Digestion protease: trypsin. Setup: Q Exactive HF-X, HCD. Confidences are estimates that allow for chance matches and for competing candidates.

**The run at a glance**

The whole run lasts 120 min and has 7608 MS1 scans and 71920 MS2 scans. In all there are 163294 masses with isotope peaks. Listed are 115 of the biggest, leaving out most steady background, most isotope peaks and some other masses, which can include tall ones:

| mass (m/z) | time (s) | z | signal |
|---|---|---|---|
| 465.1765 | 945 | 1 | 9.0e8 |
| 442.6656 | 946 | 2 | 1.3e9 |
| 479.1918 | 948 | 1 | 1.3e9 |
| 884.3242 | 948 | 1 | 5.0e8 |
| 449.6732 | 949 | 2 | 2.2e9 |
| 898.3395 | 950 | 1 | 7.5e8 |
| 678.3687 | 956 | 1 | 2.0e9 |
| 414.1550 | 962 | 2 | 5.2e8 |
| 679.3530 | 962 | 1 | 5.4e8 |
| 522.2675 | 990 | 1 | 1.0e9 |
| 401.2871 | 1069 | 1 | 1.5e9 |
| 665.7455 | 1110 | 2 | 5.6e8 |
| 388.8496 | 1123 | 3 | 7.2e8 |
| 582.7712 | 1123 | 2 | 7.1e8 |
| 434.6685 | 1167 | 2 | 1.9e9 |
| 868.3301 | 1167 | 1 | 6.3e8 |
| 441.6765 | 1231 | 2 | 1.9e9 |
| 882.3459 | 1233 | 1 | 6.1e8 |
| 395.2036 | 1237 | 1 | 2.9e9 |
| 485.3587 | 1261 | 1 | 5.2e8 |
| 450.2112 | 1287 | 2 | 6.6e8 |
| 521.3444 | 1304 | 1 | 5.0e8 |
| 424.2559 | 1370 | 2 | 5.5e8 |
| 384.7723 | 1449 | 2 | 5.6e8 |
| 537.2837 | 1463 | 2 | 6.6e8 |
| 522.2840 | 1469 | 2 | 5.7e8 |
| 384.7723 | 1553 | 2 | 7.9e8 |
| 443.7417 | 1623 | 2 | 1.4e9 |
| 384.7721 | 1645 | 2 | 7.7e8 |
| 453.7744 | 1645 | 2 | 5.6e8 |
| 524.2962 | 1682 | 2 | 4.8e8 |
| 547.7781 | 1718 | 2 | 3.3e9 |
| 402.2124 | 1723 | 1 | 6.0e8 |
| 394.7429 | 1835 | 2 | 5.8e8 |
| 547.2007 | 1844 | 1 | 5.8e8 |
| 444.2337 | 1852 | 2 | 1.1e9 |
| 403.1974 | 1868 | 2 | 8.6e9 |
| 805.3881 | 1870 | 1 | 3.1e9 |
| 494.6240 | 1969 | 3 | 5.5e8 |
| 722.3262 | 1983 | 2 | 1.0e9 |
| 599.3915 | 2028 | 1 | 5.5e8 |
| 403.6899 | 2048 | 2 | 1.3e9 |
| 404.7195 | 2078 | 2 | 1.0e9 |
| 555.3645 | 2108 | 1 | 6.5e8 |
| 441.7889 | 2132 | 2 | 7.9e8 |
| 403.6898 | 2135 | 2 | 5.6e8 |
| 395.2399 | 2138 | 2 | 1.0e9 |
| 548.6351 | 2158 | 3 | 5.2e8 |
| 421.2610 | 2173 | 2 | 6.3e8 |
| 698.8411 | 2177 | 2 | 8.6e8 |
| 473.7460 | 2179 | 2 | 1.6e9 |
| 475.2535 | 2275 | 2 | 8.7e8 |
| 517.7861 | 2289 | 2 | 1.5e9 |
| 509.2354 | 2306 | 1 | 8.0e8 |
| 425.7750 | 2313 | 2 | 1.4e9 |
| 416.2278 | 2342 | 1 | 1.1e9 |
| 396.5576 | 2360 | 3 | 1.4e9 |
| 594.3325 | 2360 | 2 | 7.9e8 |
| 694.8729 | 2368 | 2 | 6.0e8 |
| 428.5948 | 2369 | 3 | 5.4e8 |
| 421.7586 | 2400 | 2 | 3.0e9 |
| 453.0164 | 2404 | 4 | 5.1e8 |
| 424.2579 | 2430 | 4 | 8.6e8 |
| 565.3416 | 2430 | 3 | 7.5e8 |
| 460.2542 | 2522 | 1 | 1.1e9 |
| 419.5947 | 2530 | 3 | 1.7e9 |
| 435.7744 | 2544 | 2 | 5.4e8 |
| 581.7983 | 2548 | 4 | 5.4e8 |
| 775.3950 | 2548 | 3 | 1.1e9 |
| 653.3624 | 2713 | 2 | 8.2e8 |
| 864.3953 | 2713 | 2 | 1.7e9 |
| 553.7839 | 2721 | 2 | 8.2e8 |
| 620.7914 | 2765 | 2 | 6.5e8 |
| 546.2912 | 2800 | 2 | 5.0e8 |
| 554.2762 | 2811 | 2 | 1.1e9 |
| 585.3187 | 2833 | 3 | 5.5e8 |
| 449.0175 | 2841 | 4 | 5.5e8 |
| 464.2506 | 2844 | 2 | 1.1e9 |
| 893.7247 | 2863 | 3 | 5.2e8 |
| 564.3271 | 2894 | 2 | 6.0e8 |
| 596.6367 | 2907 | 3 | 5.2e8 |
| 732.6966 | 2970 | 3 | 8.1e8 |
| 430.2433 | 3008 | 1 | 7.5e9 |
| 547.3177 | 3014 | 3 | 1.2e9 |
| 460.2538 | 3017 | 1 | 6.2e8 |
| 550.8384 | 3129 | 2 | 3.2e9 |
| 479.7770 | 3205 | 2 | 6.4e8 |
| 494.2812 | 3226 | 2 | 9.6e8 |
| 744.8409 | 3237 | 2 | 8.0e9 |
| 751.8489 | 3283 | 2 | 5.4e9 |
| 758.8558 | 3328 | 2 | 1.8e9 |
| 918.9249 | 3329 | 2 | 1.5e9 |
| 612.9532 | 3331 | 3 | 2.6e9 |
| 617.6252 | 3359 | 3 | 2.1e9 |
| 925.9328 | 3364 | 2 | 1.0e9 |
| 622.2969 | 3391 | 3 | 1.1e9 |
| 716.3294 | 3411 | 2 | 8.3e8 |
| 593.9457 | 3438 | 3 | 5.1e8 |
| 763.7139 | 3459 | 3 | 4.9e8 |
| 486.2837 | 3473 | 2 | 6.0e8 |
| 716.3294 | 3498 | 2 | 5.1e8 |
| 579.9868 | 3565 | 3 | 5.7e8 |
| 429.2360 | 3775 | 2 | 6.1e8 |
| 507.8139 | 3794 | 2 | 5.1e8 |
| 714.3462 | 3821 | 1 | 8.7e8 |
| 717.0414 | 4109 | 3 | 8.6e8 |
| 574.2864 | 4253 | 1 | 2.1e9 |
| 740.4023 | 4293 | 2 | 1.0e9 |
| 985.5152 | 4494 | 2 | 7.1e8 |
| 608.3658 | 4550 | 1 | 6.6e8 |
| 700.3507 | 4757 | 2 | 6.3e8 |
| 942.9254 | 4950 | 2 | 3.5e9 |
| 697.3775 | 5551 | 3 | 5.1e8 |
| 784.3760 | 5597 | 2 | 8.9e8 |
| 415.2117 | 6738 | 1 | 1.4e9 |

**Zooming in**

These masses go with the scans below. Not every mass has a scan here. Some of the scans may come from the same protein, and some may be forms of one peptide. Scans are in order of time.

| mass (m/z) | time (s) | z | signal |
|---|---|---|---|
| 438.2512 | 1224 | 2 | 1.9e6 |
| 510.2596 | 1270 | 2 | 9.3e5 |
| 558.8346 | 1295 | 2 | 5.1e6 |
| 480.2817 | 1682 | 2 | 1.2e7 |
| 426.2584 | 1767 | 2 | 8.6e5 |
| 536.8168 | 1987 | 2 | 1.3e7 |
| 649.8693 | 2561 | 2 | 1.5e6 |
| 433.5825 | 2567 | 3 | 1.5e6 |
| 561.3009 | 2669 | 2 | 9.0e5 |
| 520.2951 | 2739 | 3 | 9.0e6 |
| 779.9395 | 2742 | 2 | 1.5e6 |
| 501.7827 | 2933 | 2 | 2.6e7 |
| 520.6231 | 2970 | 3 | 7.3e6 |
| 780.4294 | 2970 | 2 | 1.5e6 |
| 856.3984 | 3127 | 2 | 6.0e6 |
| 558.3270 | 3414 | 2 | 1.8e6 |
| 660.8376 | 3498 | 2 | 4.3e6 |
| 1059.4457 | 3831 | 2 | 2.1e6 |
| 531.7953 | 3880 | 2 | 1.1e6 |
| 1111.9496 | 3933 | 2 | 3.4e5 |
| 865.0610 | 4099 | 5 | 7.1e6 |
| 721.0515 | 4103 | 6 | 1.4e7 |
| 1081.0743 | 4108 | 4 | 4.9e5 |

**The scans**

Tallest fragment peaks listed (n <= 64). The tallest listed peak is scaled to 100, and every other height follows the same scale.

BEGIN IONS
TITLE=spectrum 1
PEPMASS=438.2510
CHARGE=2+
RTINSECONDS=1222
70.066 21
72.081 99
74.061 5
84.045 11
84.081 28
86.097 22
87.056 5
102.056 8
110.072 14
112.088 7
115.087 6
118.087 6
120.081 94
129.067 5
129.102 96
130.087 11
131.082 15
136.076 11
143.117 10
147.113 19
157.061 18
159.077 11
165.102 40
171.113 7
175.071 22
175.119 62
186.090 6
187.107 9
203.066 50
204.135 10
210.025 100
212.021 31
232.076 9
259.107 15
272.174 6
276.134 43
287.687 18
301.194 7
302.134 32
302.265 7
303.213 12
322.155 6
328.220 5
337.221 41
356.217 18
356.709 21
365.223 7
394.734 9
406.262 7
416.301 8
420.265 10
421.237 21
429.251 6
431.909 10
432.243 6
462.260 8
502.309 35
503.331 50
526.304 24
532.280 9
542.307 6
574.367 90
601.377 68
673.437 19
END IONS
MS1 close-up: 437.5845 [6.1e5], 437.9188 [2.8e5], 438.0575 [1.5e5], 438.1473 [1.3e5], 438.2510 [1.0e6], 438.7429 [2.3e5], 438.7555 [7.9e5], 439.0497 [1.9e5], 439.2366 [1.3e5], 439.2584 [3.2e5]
Candidate peptides:
- SDVASIKR, 0.99
Peaks accounted for: 72.081 = imm. V, 84.081 = imm. K-NH3, 86.097 = imm. L/I, 112.088 = imm. R-NH3, 175.071 = a2, 175.119 = y1, 203.066 = b2, 287.687 = y5^2, 302.134 = b3, 303.213 = y2, 328.220 = y6-H2O^2, 337.221 = y6^2, 394.734 = y7^2, 416.301 = y3, 429.251 = precursor-H2O^2, 503.331 = y4, 574.367 = y5, 673.437 = y6

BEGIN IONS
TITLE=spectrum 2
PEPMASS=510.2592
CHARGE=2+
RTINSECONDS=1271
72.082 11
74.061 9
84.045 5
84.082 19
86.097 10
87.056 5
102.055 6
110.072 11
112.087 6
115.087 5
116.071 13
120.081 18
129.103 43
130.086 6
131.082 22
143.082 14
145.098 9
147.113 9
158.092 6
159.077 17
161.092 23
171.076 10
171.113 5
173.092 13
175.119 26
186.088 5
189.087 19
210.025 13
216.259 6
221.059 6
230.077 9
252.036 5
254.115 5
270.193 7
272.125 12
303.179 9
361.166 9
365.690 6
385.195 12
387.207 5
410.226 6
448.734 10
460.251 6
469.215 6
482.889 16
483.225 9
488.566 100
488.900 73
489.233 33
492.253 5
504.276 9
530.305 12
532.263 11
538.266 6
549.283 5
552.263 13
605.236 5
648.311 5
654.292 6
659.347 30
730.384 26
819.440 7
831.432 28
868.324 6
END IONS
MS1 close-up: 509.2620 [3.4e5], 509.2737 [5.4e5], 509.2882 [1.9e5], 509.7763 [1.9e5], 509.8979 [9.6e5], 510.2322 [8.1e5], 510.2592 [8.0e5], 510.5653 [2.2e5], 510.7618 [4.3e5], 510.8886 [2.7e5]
Candidate peptides:
- STTAENIQR, 0.99
Peaks accounted for: 74.061 = imm. T, 84.045 = imm. E-H2O, 86.097 = imm. L/I, 87.056 = imm. N, 102.055 = imm. E, 112.087 = imm. R-NH3, 158.092 = y1-NH3, 161.092 = a2, 171.076 = b2-H2O, 175.119 = y1, 189.087 = b2, 272.125 = b3-H2O, 303.179 = y2, 530.305 = y4, 659.347 = y5, 730.384 = y6, 831.432 = y7

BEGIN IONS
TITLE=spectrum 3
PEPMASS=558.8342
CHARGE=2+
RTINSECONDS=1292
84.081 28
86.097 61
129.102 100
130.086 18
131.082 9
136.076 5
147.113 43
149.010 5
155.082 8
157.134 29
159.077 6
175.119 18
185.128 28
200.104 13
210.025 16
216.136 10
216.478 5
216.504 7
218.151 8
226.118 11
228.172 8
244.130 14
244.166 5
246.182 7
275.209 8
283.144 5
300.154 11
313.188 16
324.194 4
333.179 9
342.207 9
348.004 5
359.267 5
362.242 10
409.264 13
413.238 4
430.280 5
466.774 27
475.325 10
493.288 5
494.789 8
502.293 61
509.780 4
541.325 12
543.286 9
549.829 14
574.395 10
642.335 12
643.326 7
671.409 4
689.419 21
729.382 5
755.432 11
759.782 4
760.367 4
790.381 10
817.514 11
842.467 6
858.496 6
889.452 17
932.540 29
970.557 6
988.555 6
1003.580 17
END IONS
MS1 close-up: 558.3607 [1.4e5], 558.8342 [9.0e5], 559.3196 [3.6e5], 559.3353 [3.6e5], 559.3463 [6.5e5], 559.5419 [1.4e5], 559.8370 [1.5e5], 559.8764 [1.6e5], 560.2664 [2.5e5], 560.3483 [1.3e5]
Candidate peptides:
- IADKDVLSKK, 0.99
Peaks accounted for: 84.081 = imm. K-NH3, 86.097 = imm. L/I, 129.102 = y1-H2O, 130.086 = y1-NH3, 147.113 = y1, 157.134 = a2, 185.128 = b2, 216.136 = int. SK, 244.130 = int. DK, 275.209 = y2, 300.154 = b3, 362.242 = y3, 409.264 = y7^2, 466.774 = y8^2, 475.325 = y4, 493.288 = y9-H2O^2, 502.293 = y9^2, 543.286 = b5, 549.829 = precursor-H2O^2, 574.395 = y5, 671.409 = y6-H2O, 689.419 = y6, 755.432 = b7, 817.514 = y7, 842.467 = b8, 932.540 = y8, 970.557 = b9, 1003.580 = y9

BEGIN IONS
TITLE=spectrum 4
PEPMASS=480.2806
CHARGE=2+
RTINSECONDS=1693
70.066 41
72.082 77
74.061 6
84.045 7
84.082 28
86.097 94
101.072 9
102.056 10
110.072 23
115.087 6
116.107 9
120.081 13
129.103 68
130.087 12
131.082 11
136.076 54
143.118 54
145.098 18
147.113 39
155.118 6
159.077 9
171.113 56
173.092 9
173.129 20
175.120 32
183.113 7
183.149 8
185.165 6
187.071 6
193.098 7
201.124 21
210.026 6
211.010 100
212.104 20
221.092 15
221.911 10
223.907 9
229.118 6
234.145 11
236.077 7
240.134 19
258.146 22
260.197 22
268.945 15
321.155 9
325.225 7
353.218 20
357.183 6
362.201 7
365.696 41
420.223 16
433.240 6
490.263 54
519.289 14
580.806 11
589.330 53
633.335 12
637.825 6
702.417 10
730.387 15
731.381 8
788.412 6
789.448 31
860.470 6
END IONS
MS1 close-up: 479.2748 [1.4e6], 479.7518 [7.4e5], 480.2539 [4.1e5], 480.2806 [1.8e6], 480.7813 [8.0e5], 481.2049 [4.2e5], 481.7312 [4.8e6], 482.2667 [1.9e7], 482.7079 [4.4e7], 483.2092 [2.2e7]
Candidate peptides:
- VASLVGAQSK, 0.99
Peaks accounted for: 72.082 = imm. V, 84.045 = imm. Q-NH3, 84.082 = imm. K-NH3, 86.097 = imm. L/I, 101.072 = imm. Q, 129.103 = y1-H2O, 130.087 = y1-NH3, 131.082 = int. AS-CO, 143.118 = a2, 147.113 = y1, 159.077 = int. AS, 171.113 = b2, 173.129 = int. SL-CO, 183.113 = int. SL-H2O, 201.124 = int. SL, 234.145 = y2, 240.134 = b3-H2O, 258.146 = b3, 353.218 = b4-H2O, 362.201 = y3, 433.240 = y4, 490.263 = y5, 589.330 = y6, 702.417 = y7, 789.448 = y8

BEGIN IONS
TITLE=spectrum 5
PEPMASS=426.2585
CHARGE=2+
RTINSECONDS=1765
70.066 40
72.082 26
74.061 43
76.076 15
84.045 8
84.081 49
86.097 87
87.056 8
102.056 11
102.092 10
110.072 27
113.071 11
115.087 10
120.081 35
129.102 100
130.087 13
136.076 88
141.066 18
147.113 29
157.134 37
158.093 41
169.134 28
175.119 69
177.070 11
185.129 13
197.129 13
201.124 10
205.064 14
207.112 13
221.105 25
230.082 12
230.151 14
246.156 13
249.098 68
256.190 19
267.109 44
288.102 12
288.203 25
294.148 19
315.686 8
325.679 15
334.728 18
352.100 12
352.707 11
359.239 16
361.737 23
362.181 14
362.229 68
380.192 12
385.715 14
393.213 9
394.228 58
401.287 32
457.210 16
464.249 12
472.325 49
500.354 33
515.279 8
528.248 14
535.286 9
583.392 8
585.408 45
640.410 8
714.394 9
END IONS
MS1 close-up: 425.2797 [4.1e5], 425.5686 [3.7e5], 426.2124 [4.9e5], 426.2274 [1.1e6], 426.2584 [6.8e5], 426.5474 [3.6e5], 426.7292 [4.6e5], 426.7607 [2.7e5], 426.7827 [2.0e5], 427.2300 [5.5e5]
Candidate peptides:
- EHLALIR, 0.95
Peaks accounted for: 84.045 = imm. E-H2O, 86.097 = imm. L/I, 102.056 = a1, 110.072 = imm. H, 158.093 = y1-NH3, 175.119 = y1, 249.098 = b2-H2O, 267.109 = b2, 288.203 = y2, 361.737 = y6^2, 362.181 = b3-H2O, 380.192 = b3, 401.287 = y3, 472.325 = y4, 585.408 = y5

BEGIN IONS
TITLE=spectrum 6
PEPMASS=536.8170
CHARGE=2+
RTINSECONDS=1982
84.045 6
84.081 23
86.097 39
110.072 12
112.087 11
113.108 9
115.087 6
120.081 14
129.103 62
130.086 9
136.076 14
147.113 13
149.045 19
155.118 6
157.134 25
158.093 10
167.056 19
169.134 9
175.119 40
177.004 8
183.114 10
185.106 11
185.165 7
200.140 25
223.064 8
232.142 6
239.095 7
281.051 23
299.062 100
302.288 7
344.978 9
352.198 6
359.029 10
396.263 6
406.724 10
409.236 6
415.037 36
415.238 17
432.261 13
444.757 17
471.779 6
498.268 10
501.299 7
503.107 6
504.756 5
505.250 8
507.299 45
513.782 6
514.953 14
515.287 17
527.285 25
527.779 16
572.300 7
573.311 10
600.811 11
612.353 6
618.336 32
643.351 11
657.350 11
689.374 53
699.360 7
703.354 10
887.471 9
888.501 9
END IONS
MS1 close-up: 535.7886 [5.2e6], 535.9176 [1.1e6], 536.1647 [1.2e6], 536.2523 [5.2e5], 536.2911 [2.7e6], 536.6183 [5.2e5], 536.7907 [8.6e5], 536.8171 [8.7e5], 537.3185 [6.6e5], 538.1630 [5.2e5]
Candidate peptides:
- AALKAISGWR, 0.90
Peaks accounted for: 84.081 = imm. K-NH3, 86.097 = imm. L/I, 112.087 = imm. R-NH3, 115.087 = a2, 158.093 = y1-NH3, 175.119 = y1, 409.236 = y7^2, 501.299 = y9^2, 505.250 = y4, 618.336 = y5, 689.374 = y6

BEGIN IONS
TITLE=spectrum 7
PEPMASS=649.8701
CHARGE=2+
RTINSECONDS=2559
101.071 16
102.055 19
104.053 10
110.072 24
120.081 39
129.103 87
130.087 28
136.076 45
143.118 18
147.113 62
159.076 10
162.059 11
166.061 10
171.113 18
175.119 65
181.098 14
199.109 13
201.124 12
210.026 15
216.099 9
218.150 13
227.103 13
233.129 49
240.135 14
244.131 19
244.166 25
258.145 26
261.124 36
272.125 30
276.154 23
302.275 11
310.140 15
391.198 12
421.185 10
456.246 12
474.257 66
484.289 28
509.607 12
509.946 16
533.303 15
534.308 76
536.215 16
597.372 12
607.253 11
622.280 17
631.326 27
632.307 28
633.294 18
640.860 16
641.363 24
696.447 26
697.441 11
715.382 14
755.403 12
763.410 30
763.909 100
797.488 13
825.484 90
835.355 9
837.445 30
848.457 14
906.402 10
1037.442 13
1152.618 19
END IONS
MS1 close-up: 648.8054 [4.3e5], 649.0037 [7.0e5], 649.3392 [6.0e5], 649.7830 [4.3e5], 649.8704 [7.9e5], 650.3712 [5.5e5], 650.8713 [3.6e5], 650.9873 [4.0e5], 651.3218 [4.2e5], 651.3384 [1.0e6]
Candidate peptides:
- RVLDIVEPTEK, 0.99
Peaks accounted for: 102.055 = imm. E, 129.103 = y1-H2O, 130.087 = y1-NH3, 147.113 = y1, 258.145 = y2-H2O, 276.154 = y2, 456.246 = y4-H2O, 474.257 = y4, 484.289 = b4, 597.372 = b5, 640.860 = precursor-H2O^2, 641.363 = precursor-NH3^2, 696.447 = b6, 797.488 = a7, 825.484 = b7, 1152.618 = b10

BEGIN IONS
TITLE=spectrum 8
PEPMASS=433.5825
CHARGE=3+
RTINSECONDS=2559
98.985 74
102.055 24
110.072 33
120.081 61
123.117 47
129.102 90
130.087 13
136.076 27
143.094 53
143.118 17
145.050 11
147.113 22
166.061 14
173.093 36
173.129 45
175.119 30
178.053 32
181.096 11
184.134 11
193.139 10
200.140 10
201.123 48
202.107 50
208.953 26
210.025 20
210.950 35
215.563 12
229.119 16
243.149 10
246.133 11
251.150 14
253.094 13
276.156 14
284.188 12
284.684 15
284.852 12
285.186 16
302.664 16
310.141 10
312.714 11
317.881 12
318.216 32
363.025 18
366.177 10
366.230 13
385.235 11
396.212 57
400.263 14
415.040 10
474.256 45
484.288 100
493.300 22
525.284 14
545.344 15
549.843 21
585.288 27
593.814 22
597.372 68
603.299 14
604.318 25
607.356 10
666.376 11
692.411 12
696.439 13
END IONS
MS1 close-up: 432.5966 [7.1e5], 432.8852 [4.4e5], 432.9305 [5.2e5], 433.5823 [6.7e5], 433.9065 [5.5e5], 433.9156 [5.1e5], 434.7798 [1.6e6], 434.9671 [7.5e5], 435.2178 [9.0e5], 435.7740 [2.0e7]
Same neutral mass as scan 7, at another charge and at about the same time. Shared peaks include scan 7's b4, b5, b6, y1, y2 and y4.
Candidate peptides:
- RVLDIVEPTEK, 0.99
Peaks accounted for: 102.055 = imm. E, 120.081 = b2-NH3^2, 129.102 = y1-H2O, 130.087 = y1-NH3, 147.113 = y1, 229.119 = y4-NH3^2, 276.156 = y2, 474.256 = y4, 484.288 = b4, 585.288 = y5-H2O, 597.372 = b5, 603.299 = y5, 696.439 = b6

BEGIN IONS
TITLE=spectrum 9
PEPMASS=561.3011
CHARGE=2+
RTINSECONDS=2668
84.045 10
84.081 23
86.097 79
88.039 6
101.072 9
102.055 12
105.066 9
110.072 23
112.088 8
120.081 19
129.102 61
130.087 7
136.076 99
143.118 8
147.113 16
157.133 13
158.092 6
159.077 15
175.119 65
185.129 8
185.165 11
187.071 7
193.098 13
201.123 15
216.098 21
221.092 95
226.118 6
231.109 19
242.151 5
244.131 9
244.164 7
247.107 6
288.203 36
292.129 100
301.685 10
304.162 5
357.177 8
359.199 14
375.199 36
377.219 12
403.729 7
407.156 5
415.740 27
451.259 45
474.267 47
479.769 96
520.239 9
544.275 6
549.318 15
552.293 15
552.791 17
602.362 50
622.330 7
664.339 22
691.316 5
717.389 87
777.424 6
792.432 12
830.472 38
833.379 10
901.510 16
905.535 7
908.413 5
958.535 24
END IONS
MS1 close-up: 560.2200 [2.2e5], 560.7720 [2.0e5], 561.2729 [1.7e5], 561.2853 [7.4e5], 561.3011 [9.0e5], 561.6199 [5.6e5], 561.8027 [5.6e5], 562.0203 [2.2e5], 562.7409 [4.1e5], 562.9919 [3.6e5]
Candidate peptides:
- YGALDKVAER, 0.99
Peaks accounted for: 84.045 = imm. E-H2O, 84.081 = imm. K-NH3, 86.097 = imm. L/I, 88.039 = imm. D, 102.055 = imm. E, 112.088 = imm. R-NH3, 136.076 = imm. Y, 157.133 = int. AL-CO, 158.092 = y1-NH3, 175.119 = y1, 185.129 = int. AL, 193.098 = a2, 221.092 = b2, 242.151 = int. GAL, 244.131 = int. DK, 292.129 = b3, 301.685 = y5^2, 304.162 = y2, 357.177 = int. GALD, 359.199 = y6^2, 375.199 = y3, 415.740 = y7^2, 451.259 = y8^2, 474.267 = y4, 479.769 = y9^2, 520.239 = b5, 552.293 = precursor-H2O^2, 552.791 = precursor-NH3^2, 602.362 = y5, 717.389 = y6, 830.472 = y7, 901.510 = y8, 958.535 = y9

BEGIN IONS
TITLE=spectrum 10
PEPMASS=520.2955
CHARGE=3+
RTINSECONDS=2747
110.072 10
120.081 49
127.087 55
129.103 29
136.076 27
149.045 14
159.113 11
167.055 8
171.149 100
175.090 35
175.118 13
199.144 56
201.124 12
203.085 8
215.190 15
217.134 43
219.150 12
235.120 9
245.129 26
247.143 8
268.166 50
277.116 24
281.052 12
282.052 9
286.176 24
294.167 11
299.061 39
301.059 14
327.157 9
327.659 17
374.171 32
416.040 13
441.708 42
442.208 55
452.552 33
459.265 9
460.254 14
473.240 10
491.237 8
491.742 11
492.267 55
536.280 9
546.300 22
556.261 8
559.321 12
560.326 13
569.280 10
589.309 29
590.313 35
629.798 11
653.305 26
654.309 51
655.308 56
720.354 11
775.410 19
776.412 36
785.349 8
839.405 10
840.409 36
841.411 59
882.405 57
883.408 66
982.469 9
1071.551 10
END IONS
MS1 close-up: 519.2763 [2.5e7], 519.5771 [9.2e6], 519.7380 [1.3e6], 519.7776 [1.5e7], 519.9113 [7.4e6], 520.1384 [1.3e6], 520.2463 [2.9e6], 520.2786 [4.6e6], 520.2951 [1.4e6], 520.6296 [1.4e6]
Candidate peptides:
- VFIKPGSGNISINGR, 0.90
Peaks accounted for: 120.081 = imm. F, 175.118 = y1, 219.150 = a2, 247.143 = b2, 459.265 = y4, 536.280 = y11^2, 546.300 = y5, 1071.551 = y11

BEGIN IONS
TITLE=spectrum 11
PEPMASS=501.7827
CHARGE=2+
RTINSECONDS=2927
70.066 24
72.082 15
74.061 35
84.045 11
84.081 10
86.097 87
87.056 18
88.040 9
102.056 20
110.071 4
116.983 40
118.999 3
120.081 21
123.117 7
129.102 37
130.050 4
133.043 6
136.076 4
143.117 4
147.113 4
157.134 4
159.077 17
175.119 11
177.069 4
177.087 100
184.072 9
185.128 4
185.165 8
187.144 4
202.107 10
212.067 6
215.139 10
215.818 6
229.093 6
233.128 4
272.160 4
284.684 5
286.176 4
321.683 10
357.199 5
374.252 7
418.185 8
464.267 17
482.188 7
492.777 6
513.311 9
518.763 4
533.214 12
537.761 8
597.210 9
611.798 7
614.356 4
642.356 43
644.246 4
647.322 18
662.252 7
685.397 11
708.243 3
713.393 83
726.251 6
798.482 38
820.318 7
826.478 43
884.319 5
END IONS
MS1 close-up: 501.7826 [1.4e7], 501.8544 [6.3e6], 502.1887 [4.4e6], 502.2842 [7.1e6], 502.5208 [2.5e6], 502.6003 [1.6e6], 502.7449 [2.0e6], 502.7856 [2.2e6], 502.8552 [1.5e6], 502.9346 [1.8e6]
Candidate peptides:
- RGLSVEAITG, 0.65
- none of these, 0.35
Peaks accounted for: 72.082 = imm. V, 74.061 = imm. T, 84.045 = imm. E-H2O, 86.097 = imm. L/I, 102.056 = imm. E, 157.134 = int. AI-CO, 159.077 = y2-H2O, 177.087 = y2, 185.128 = int. AI, 187.144 = int. IT-CO, 215.139 = int. IT, 272.160 = y3-H2O, 286.176 = int. AIT, 321.683 = b6^2, 357.199 = b7^2, 464.267 = b9^2, 492.777 = precursor-H2O^2, 513.311 = b5, 642.356 = b6, 685.397 = a7, 713.393 = b7, 798.482 = a8, 826.478 = b8

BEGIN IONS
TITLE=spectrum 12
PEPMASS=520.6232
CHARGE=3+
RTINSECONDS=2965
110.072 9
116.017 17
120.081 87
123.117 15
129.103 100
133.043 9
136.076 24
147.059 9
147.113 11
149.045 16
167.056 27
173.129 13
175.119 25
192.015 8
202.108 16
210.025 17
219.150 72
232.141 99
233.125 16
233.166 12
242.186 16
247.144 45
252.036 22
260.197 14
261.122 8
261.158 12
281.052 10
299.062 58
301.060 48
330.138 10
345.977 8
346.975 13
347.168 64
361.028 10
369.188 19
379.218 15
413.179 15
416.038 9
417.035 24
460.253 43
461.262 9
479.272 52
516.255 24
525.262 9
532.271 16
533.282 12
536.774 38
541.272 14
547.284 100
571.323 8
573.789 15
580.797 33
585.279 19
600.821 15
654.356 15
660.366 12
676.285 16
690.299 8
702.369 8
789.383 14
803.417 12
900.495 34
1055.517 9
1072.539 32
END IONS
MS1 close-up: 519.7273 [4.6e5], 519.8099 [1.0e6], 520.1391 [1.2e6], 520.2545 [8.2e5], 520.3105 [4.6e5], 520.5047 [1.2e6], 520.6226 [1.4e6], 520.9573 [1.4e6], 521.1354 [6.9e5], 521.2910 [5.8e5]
Relative to scan 10, the neutral mass is about 0.98 Da heavier. The peaks in common include scan 10's b2 and y1. Shifted by that mass, divided by the ion's charge: that scan's y4 to 460.253, y5 to 547.284, y11 to 1072.539, y11^2 to 536.774.
Candidate peptides:
- VFIKPGSGNISIN[Deamidated]GR, 0.98
Peaks accounted for: 120.081 = imm. F, 175.119 = y1, 219.150 = a2, 232.141 = y2, 233.166 = int. FI-CO, 242.186 = int. IK, 247.144 = b2, 261.158 = int. FI, 330.138 = y3-NH3, 347.168 = y3, 413.179 = int. PGSGN, 460.253 = y4, 536.774 = y11^2, 547.284 = y5, 600.821 = y12^2, 660.366 = y6, 900.495 = b9, 1055.517 = y11-NH3, 1072.539 = y11

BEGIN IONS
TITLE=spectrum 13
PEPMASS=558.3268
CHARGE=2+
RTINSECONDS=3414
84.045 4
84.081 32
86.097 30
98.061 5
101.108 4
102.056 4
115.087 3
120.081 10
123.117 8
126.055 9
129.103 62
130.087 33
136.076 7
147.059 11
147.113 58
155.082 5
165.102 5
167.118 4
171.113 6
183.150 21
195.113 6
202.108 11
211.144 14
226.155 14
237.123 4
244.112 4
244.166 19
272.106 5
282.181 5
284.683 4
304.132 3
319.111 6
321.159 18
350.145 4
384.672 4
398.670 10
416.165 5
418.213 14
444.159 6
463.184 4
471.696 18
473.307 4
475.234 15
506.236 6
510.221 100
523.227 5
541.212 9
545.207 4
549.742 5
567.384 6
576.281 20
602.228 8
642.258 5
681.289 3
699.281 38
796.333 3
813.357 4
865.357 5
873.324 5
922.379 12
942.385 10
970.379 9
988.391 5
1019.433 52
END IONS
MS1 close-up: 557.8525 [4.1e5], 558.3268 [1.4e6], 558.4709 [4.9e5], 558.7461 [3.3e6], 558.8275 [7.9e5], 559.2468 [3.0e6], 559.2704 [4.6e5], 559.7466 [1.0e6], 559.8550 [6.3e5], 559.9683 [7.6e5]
Candidate peptides:
- LGTYNPLLPK, 0.90
Peaks accounted for: 84.081 = imm. K-NH3, 86.097 = imm. L/I, 101.108 = imm. K, 129.103 = y1-H2O, 130.087 = y1-NH3, 136.076 = imm. Y, 147.113 = y1, 171.113 = b2, 226.155 = y2-H2O, 244.166 = y2, 567.384 = y5

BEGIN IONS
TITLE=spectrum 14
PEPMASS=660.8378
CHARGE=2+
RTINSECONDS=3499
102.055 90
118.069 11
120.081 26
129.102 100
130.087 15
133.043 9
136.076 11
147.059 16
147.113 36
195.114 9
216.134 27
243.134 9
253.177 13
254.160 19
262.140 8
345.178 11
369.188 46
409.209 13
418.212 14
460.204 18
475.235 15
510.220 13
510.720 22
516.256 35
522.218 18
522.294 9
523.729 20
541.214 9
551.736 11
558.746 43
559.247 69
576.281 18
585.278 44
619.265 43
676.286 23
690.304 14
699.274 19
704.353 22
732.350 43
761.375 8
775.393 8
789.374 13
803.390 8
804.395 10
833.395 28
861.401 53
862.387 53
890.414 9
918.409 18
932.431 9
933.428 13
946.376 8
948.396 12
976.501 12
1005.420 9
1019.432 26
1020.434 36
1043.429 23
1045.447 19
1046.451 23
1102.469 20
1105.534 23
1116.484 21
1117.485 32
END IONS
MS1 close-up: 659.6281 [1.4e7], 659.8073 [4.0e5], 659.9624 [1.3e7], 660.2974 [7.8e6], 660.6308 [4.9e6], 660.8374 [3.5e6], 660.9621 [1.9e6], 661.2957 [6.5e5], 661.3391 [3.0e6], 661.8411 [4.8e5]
Candidate peptides:
- SKDEPLEIFDK, 0.80
- SKEDPLEIFDK, 0.10
Two adjacent residues could be the other way round.
Fragments explained for the first candidate: 102.055 = imm. E, 120.081 = imm. F, 129.102 = y1-H2O, 130.087 = y1-NH3, 147.113 = y1, 216.134 = b2, 262.140 = y2, 409.209 = y3, 460.204 = b4, 522.294 = y4, 1105.534 = y9

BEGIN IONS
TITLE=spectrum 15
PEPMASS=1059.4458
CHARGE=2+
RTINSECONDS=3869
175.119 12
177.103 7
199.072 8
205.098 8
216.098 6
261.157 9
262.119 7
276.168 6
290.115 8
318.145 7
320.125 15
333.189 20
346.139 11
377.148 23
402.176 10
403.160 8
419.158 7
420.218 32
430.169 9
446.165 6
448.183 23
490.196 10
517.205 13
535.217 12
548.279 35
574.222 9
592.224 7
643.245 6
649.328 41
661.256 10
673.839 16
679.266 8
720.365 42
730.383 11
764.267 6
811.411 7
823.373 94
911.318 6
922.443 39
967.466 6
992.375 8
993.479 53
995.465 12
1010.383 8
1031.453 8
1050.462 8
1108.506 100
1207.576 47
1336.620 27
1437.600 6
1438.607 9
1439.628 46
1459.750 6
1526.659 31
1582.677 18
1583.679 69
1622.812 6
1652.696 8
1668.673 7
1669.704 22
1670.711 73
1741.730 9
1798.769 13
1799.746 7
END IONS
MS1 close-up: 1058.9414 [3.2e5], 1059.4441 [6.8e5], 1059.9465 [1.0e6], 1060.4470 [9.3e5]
Candidate peptides:
- DGFGASGSCEVDAVCATQSGTR, 0.99
Peaks accounted for: 175.119 = y1, 177.103 = int. GF-CO, 205.098 = int. GF, 216.098 = int. QS, 262.119 = int. GFG, 276.168 = y2, 320.125 = b3, 333.189 = y3, 377.148 = b4, 419.158 = int. SCEV, 420.218 = y4, 430.169 = b5-H2O, 448.183 = b5, 517.205 = b6-H2O, 535.217 = b6, 548.279 = y5, 574.222 = b7-H2O, 649.328 = y6, 661.256 = b8-H2O, 679.266 = b8, 720.365 = y7, 764.267 = b9-H2O, 823.373 = y8, 911.318 = b10, 922.443 = y9, 992.375 = b11-H2O, 993.479 = y10, 1010.383 = b11, 1108.506 = y11, 1207.576 = y12, 1336.620 = y13, 1439.628 = y14, 1526.659 = y15, 1583.679 = y16, 1652.696 = y17-H2O, 1670.711 = y17, 1798.769 = y19

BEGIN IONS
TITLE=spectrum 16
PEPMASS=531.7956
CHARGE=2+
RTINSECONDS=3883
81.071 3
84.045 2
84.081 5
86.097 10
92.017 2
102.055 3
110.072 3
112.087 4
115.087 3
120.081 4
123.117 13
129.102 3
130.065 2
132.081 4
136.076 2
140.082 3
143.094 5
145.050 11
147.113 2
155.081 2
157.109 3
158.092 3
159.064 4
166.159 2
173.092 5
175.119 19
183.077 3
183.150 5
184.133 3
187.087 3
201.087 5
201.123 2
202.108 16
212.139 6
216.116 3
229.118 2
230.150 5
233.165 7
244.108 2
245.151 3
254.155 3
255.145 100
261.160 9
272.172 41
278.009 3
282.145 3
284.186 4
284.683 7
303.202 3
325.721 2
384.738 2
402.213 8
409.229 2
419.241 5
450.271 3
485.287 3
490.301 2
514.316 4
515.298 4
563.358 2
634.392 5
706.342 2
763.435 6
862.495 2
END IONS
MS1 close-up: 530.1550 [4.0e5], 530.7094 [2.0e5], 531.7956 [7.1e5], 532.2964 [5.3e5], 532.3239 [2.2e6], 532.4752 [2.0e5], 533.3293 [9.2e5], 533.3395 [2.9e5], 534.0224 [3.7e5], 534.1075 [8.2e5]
Candidate peptides:
- EAVEALFGVK, 0.90
Peaks accounted for: 84.045 = imm. E-H2O, 84.081 = imm. K-NH3, 86.097 = imm. L/I, 102.055 = a1, 120.081 = imm. F, 129.102 = y1-H2O, 147.113 = y1, 173.092 = a2, 183.077 = b2-H2O, 201.087 = b2, 282.145 = b3-H2O, 303.202 = y3, 450.271 = y4, 563.358 = y5, 634.392 = y6, 763.435 = y7, 862.495 = y8

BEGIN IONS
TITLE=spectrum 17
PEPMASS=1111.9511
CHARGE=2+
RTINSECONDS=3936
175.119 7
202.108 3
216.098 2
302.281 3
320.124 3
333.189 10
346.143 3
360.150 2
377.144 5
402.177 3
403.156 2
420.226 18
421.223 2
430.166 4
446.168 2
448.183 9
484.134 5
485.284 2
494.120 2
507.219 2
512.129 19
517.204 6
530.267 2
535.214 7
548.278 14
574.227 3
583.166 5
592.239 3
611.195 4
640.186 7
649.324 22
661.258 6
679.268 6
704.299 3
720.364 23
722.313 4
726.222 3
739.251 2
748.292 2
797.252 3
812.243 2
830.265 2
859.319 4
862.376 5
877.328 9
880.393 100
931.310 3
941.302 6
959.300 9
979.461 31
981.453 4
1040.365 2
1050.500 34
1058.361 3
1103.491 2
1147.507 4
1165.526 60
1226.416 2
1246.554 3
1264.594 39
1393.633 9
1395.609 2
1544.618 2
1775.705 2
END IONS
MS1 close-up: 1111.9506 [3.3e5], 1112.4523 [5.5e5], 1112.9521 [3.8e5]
Relative to scan 15, the neutral mass is about 105.01 Da heavier. The peaks in common include scan 15's b5, b6, b8, y1, y3, y5, y6 and y7. Moved by the same mass: that scan's y14 to 1544.618, y17 to 1775.705.
Candidate peptides:
- DGFGASGSC[Trioxidation]EVDAVC[Carbamidomethyl]ATQSGTR, 0.90
Peaks accounted for: 175.119 = y1, 216.098 = int. QS, 320.124 = b3, 333.189 = y3, 377.144 = b4, 402.177 = int. AVC[Carbamidomethyl]A, 446.168 = int. DAVC[Carbamidomethyl], 448.183 = b5, 507.219 = a6, 517.204 = b6-H2O, 530.267 = y5-H2O, 535.214 = b6, 548.278 = y5, 574.227 = b7-H2O, 592.239 = b7, 649.324 = y6, 661.258 = b8-H2O, 679.268 = b8, 720.364 = y7, 812.243 = b9-H2O, 830.265 = b9, 862.376 = y8-H2O, 880.393 = y8, 931.310 = a10, 941.302 = b10-H2O, 959.300 = b10, 979.461 = y9, 1040.365 = b11-H2O, 1050.500 = y10, 1147.507 = y11-H2O, 1165.526 = y11, 1226.416 = b13-H2O, 1264.594 = y12, 1393.633 = y13, 1544.618 = y14, 1775.705 = y17

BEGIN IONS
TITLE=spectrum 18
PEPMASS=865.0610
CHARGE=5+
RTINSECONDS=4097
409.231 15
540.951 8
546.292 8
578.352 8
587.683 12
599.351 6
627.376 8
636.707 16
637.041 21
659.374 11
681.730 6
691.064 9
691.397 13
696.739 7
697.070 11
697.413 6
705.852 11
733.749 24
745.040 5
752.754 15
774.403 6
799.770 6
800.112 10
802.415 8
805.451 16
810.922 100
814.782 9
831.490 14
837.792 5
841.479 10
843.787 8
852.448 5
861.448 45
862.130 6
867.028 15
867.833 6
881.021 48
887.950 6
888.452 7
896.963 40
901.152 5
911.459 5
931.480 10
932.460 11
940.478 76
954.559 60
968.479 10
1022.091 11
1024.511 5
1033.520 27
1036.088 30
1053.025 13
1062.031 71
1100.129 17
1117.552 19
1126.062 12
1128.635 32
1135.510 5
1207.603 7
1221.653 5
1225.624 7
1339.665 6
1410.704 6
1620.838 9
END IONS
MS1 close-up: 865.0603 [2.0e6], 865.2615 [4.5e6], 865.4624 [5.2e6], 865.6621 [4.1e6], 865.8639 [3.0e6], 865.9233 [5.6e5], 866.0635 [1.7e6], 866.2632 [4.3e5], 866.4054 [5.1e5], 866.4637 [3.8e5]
Candidate peptides:
- RDTLLLELKRTPPAGVFYQGWSATPIANGSLGHDIHHPR, 0.99
Peaks accounted for: 409.231 = y3, 540.951 = y15^3, 546.292 = y4, 587.683 = b16^3, 599.351 = b5, 636.707 = b17^3, 637.041 = b17^3 13C, 659.374 = y5, 691.064 = b18^3, 691.397 = b18^3 13C, 705.852 = y13^2, 733.749 = b19^3, 752.754 = b20^3, 774.403 = y6, 802.415 = y15-NH3^2, 810.922 = y15^2, 814.782 = b21^3, 831.490 = b15^2, 841.479 = b7, 843.787 = b22^3, 852.448 = y16-H2O^2, 861.448 = y16^2, 881.021 = b16^2, 887.950 = y17-H2O^2, 888.452 = y17-NH3^2, 896.963 = y17^2, 901.152 = b24^3, 911.459 = y7, 931.480 = y18-H2O^2, 940.478 = y18^2, 954.559 = b8, 968.479 = y8, 1024.511 = y19-H2O^2, 1033.520 = y19^2, 1036.088 = b18^2, 1053.025 = y20-H2O^2, 1062.031 = y20^2, 1100.129 = b19^2, 1117.552 = y21-NH3^2, 1126.062 = y21^2, 1128.635 = b20^2, 1207.603 = y22^2, 1225.624 = y11, 1339.665 = y12, 1410.704 = y13, 1620.838 = y15

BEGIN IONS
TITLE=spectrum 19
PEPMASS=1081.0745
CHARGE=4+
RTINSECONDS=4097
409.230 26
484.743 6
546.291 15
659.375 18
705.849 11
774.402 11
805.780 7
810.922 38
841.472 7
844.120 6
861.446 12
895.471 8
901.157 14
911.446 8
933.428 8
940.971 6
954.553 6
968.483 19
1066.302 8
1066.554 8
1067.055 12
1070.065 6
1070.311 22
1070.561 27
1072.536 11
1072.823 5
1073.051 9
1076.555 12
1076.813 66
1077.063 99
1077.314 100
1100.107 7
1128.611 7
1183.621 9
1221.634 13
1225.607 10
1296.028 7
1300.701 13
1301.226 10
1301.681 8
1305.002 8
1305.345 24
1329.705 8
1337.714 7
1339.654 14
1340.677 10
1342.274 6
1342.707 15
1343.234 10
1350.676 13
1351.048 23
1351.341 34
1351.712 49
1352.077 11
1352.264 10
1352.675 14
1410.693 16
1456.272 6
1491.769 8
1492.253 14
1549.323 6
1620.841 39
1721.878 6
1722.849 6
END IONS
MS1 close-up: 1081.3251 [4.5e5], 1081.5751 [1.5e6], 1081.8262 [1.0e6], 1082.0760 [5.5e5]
Same neutral mass as scan 18, at another charge and at about the same time. Shared peaks include scan 18's y8, y11, y12, y13, y13^2, y15, y15^2 and y16^2.
Candidate peptides:
- RDTLLLELKRTPPAGVFYQGWSATPIANGSLGHDIHHPR, 0.90
Peaks accounted for: 409.230 = y3, 484.743 = y8^2, 546.291 = y4, 659.375 = y5, 705.849 = y13^2, 774.402 = y6, 810.922 = y15^2, 841.472 = b7, 861.446 = y16^2, 901.157 = b24^3, 911.446 = y7, 954.553 = b8, 968.483 = y8, 1076.555 = precursor-H2O^4, 1076.813 = precursor-NH3^4, 1077.063 = precursor-NH3^4 13C, 1077.314 = precursor-NH3^4 13C2, 1100.107 = b19^2, 1128.611 = b20^2, 1221.634 = b34^3, 1225.607 = y11, 1300.701 = b23^2, 1305.002 = b36^3, 1305.345 = b36^3 13C, 1339.654 = y12, 1342.707 = b24-NH3^2, 1350.676 = y25-NH3^2, 1410.693 = y13, 1456.272 = b26^2, 1491.769 = y28^2, 1620.841 = y15, 1721.878 = y16

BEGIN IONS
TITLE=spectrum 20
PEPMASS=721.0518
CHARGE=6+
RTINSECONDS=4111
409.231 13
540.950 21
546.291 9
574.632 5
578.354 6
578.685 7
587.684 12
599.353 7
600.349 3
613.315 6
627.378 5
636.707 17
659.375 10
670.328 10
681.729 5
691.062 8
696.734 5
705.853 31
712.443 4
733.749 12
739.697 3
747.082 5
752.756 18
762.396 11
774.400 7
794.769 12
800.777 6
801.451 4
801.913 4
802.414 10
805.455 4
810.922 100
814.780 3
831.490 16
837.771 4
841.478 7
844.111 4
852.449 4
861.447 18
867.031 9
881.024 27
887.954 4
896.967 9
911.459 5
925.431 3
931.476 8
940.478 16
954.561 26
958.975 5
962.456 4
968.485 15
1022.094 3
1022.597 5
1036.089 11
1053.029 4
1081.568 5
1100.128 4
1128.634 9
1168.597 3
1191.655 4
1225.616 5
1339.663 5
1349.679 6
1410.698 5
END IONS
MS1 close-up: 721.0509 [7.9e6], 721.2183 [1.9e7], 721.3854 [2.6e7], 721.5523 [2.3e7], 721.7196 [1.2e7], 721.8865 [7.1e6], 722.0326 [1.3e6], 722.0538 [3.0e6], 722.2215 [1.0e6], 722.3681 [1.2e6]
Same neutral mass as scan 18, in a different charge state and at about the same time. The peaks in common include that scan's y12, y13, y13^2, y15^2, y15^3, y16^2, y17^2 and y18^2.
Candidate peptides:
- RDTLLLELKRTPPAGVFYQGWSATPIANGSLGHDIHHPR, 0.99
Peaks accounted for: 409.231 = y3, 540.950 = y15^3, 546.291 = y4, 574.632 = y16^3, 587.684 = b16^3, 599.353 = b5, 613.315 = y11^2, 636.707 = b17^3, 659.375 = y5, 691.062 = b18^3, 705.853 = y13^2, 712.443 = b6, 733.749 = b19^3, 752.756 = b20^3, 762.396 = y14^2, 774.400 = y6, 801.913 = y15-H2O^2, 802.414 = y15-NH3^2, 810.922 = y15^2, 814.780 = b21^3, 831.490 = b15^2, 841.478 = b7, 861.447 = y16^2, 881.024 = b16^2, 887.954 = y17-H2O^2, 896.967 = y17^2, 911.459 = y7, 931.476 = y18-H2O^2, 940.478 = y18^2, 954.561 = b8, 968.485 = y8, 1036.089 = b18^2, 1053.029 = y20-H2O^2, 1081.568 = y9, 1100.128 = b19^2, 1128.634 = b20^2, 1168.597 = y10, 1225.616 = y11, 1339.663 = y12, 1410.698 = y13

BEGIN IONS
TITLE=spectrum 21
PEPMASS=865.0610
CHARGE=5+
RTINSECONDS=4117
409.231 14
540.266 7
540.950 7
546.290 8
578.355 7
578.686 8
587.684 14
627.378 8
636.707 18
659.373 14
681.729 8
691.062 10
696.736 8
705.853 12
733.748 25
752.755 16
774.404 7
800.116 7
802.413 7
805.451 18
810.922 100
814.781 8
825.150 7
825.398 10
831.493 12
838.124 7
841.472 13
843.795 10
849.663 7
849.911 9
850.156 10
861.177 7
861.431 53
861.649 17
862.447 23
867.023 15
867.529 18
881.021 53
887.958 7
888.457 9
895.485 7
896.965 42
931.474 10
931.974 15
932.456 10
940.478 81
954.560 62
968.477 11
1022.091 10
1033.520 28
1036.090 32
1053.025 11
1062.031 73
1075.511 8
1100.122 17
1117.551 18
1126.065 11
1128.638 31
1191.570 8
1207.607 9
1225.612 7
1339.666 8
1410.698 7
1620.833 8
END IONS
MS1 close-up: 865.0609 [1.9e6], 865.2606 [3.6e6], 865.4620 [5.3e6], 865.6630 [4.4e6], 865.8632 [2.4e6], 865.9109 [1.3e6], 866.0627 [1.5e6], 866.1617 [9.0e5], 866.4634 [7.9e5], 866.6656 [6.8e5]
Same precursor as scan 18 and at about the same time. Shared peaks include that scan's y15, y15^2, y15^3, y17^2, y18^2, y19^2, y20^2 and y21^2.
Candidate peptides:
- RDTLLLELKRTPPAGVFYQGWSATPIANGSLGHDIHHPR, 0.99
Peaks accounted for: 409.231 = y3, 540.950 = y15^3, 546.290 = y4, 587.684 = b16^3, 636.707 = b17^3, 659.373 = y5, 691.062 = b18^3, 705.853 = y13^2, 733.748 = b19^3, 752.755 = b20^3, 774.404 = y6, 802.413 = y15-NH3^2, 810.922 = y15^2, 814.781 = b21^3, 831.493 = b15^2, 841.472 = b7, 843.795 = b22^3, 861.649 = precursor-NH3^5, 881.021 = b16^2, 887.958 = y17-H2O^2, 888.457 = y17-NH3^2, 896.965 = y17^2, 931.474 = y18-H2O^2, 931.974 = y18-NH3^2, 940.478 = y18^2, 954.560 = b8, 968.477 = y8, 1033.520 = y19^2, 1036.090 = b18^2, 1053.025 = y20-H2O^2, 1062.031 = y20^2, 1100.122 = b19^2, 1117.551 = y21-NH3^2, 1126.065 = y21^2, 1128.638 = b20^2, 1225.612 = y11, 1339.666 = y12, 1410.698 = y13, 1620.833 = y15

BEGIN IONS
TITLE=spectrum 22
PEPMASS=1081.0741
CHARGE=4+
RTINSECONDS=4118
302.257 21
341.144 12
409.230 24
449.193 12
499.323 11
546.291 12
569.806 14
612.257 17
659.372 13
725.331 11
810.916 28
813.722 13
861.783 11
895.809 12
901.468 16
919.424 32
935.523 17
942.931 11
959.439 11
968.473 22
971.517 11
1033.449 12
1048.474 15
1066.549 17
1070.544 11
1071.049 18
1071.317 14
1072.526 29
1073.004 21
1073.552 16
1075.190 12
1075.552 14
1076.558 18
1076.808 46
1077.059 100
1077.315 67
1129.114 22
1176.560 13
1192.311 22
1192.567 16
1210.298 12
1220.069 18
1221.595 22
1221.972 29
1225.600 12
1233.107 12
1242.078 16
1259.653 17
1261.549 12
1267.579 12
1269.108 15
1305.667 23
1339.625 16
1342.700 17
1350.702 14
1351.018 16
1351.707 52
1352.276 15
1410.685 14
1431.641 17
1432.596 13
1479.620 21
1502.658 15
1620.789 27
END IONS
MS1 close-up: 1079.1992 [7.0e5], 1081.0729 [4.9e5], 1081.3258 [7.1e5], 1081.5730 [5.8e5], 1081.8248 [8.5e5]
Same neutral mass as scan 20, in a different charge state and at about the same time. Recurring here: scan 20's y3, y4, y5, y8, y11, y13 and y15^2.
Candidate peptides:
- RDTLLLELKRTPPAGVFYQGWSATPIANGSLGHDIHHPR, 0.60
- none of these, 0.40
Peaks accounted for: 409.230 = y3, 546.291 = y4, 659.372 = y5, 810.916 = y15^2, 968.473 = y8, 1076.558 = precursor-H2O^4, 1076.808 = precursor-NH3^4, 1077.059 = precursor-NH3^4 13C, 1077.315 = precursor-NH3^4 13C2, 1225.600 = y11, 1342.700 = b24-NH3^2, 1350.702 = b37^3, 1410.685 = y13

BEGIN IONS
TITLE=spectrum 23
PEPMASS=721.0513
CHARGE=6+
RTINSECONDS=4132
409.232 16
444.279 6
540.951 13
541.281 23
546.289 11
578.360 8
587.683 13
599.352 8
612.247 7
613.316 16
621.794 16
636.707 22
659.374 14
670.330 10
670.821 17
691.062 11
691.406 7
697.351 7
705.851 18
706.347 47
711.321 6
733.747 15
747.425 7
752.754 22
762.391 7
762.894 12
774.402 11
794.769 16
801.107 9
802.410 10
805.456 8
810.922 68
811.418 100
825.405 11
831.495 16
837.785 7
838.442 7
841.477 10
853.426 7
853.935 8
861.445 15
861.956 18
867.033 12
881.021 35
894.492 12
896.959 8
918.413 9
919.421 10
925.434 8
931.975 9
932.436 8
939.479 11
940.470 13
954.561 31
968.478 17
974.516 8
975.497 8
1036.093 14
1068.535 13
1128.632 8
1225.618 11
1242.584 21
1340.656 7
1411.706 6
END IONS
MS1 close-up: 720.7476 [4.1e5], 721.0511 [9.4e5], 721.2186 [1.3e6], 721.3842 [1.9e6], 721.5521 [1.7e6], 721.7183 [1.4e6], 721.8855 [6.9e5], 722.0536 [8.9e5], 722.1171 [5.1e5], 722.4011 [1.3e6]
Same precursor as scan 20 and at about the same time. Shared peaks include that scan's y11^2, y13^2, y14^2, y15^2, y15^3, y16^2, y17^2 and y18^2.
Candidate peptides:
- RDTLLLELKRTPPAGVFYQGWSATPIANGSLGHDIHHPR, 0.99
Peaks accounted for: 409.232 = y3, 540.951 = y15^3, 541.281 = y9^2, 546.289 = y4, 587.683 = b16^3, 599.352 = b5, 613.316 = y11^2, 636.707 = b17^3, 659.374 = y5, 670.330 = y12^2, 691.062 = b18^3, 705.851 = y13^2, 733.747 = b19^3, 752.754 = b20^3, 762.391 = y14^2, 762.894 = y14^2 13C, 774.402 = y6, 802.410 = y15-NH3^2, 810.922 = y15^2, 811.418 = y15^2 13C, 831.495 = b15^2, 841.477 = b7, 861.445 = y16^2, 881.021 = b16^2, 896.959 = y17^2, 931.975 = y18-NH3^2, 940.470 = y18^2, 954.561 = b8, 968.478 = y8, 1036.093 = b18^2, 1128.632 = b20^2, 1225.618 = y11

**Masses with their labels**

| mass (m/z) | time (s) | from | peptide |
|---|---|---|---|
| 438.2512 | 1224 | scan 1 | SDVASIKR |
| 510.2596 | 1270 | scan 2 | STTAENIQR |
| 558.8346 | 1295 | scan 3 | IADKDVLSKK |
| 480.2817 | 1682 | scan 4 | VASLVGAQSK |
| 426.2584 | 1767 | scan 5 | EHLALIR |
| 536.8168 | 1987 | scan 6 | AALKAISGWR |
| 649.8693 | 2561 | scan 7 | RVLDIVEPTEK |
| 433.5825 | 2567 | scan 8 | RVLDIVEPTEK |
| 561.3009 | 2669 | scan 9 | YGALDKVAER |
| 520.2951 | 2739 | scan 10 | VFIKPGSGNISINGR |
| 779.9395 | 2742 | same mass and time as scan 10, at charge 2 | VFIKPGSGNISINGR |
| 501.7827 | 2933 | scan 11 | RGLSVEAITG (uncertain) |
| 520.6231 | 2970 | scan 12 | VFIKPGSGNISIN[Deamidated]GR |
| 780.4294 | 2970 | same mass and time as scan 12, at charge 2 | VFIKPGSGNISIN[Deamidated]GR |
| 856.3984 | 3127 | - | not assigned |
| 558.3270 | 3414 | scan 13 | LGTYNPLLPK |
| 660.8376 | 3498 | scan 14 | SKDEPLEIFDK (uncertain) |
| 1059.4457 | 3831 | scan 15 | DGFGASGSCEVDAVCATQSGTR |
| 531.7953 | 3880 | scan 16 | EAVEALFGVK |
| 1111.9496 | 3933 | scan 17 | DGFGASGSC[Trioxidation]EVDAVC[Carbamidomethyl]ATQSGTR |
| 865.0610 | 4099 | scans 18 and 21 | RDTLLLELKRTPPAGVFYQGWSATPIANGSLGHDIHHPR |
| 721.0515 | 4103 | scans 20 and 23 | RDTLLLELKRTPPAGVFYQGWSATPIANGSLGHDIHHPR |
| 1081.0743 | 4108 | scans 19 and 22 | RDTLLLELKRTPPAGVFYQGWSATPIANGSLGHDIHHPR |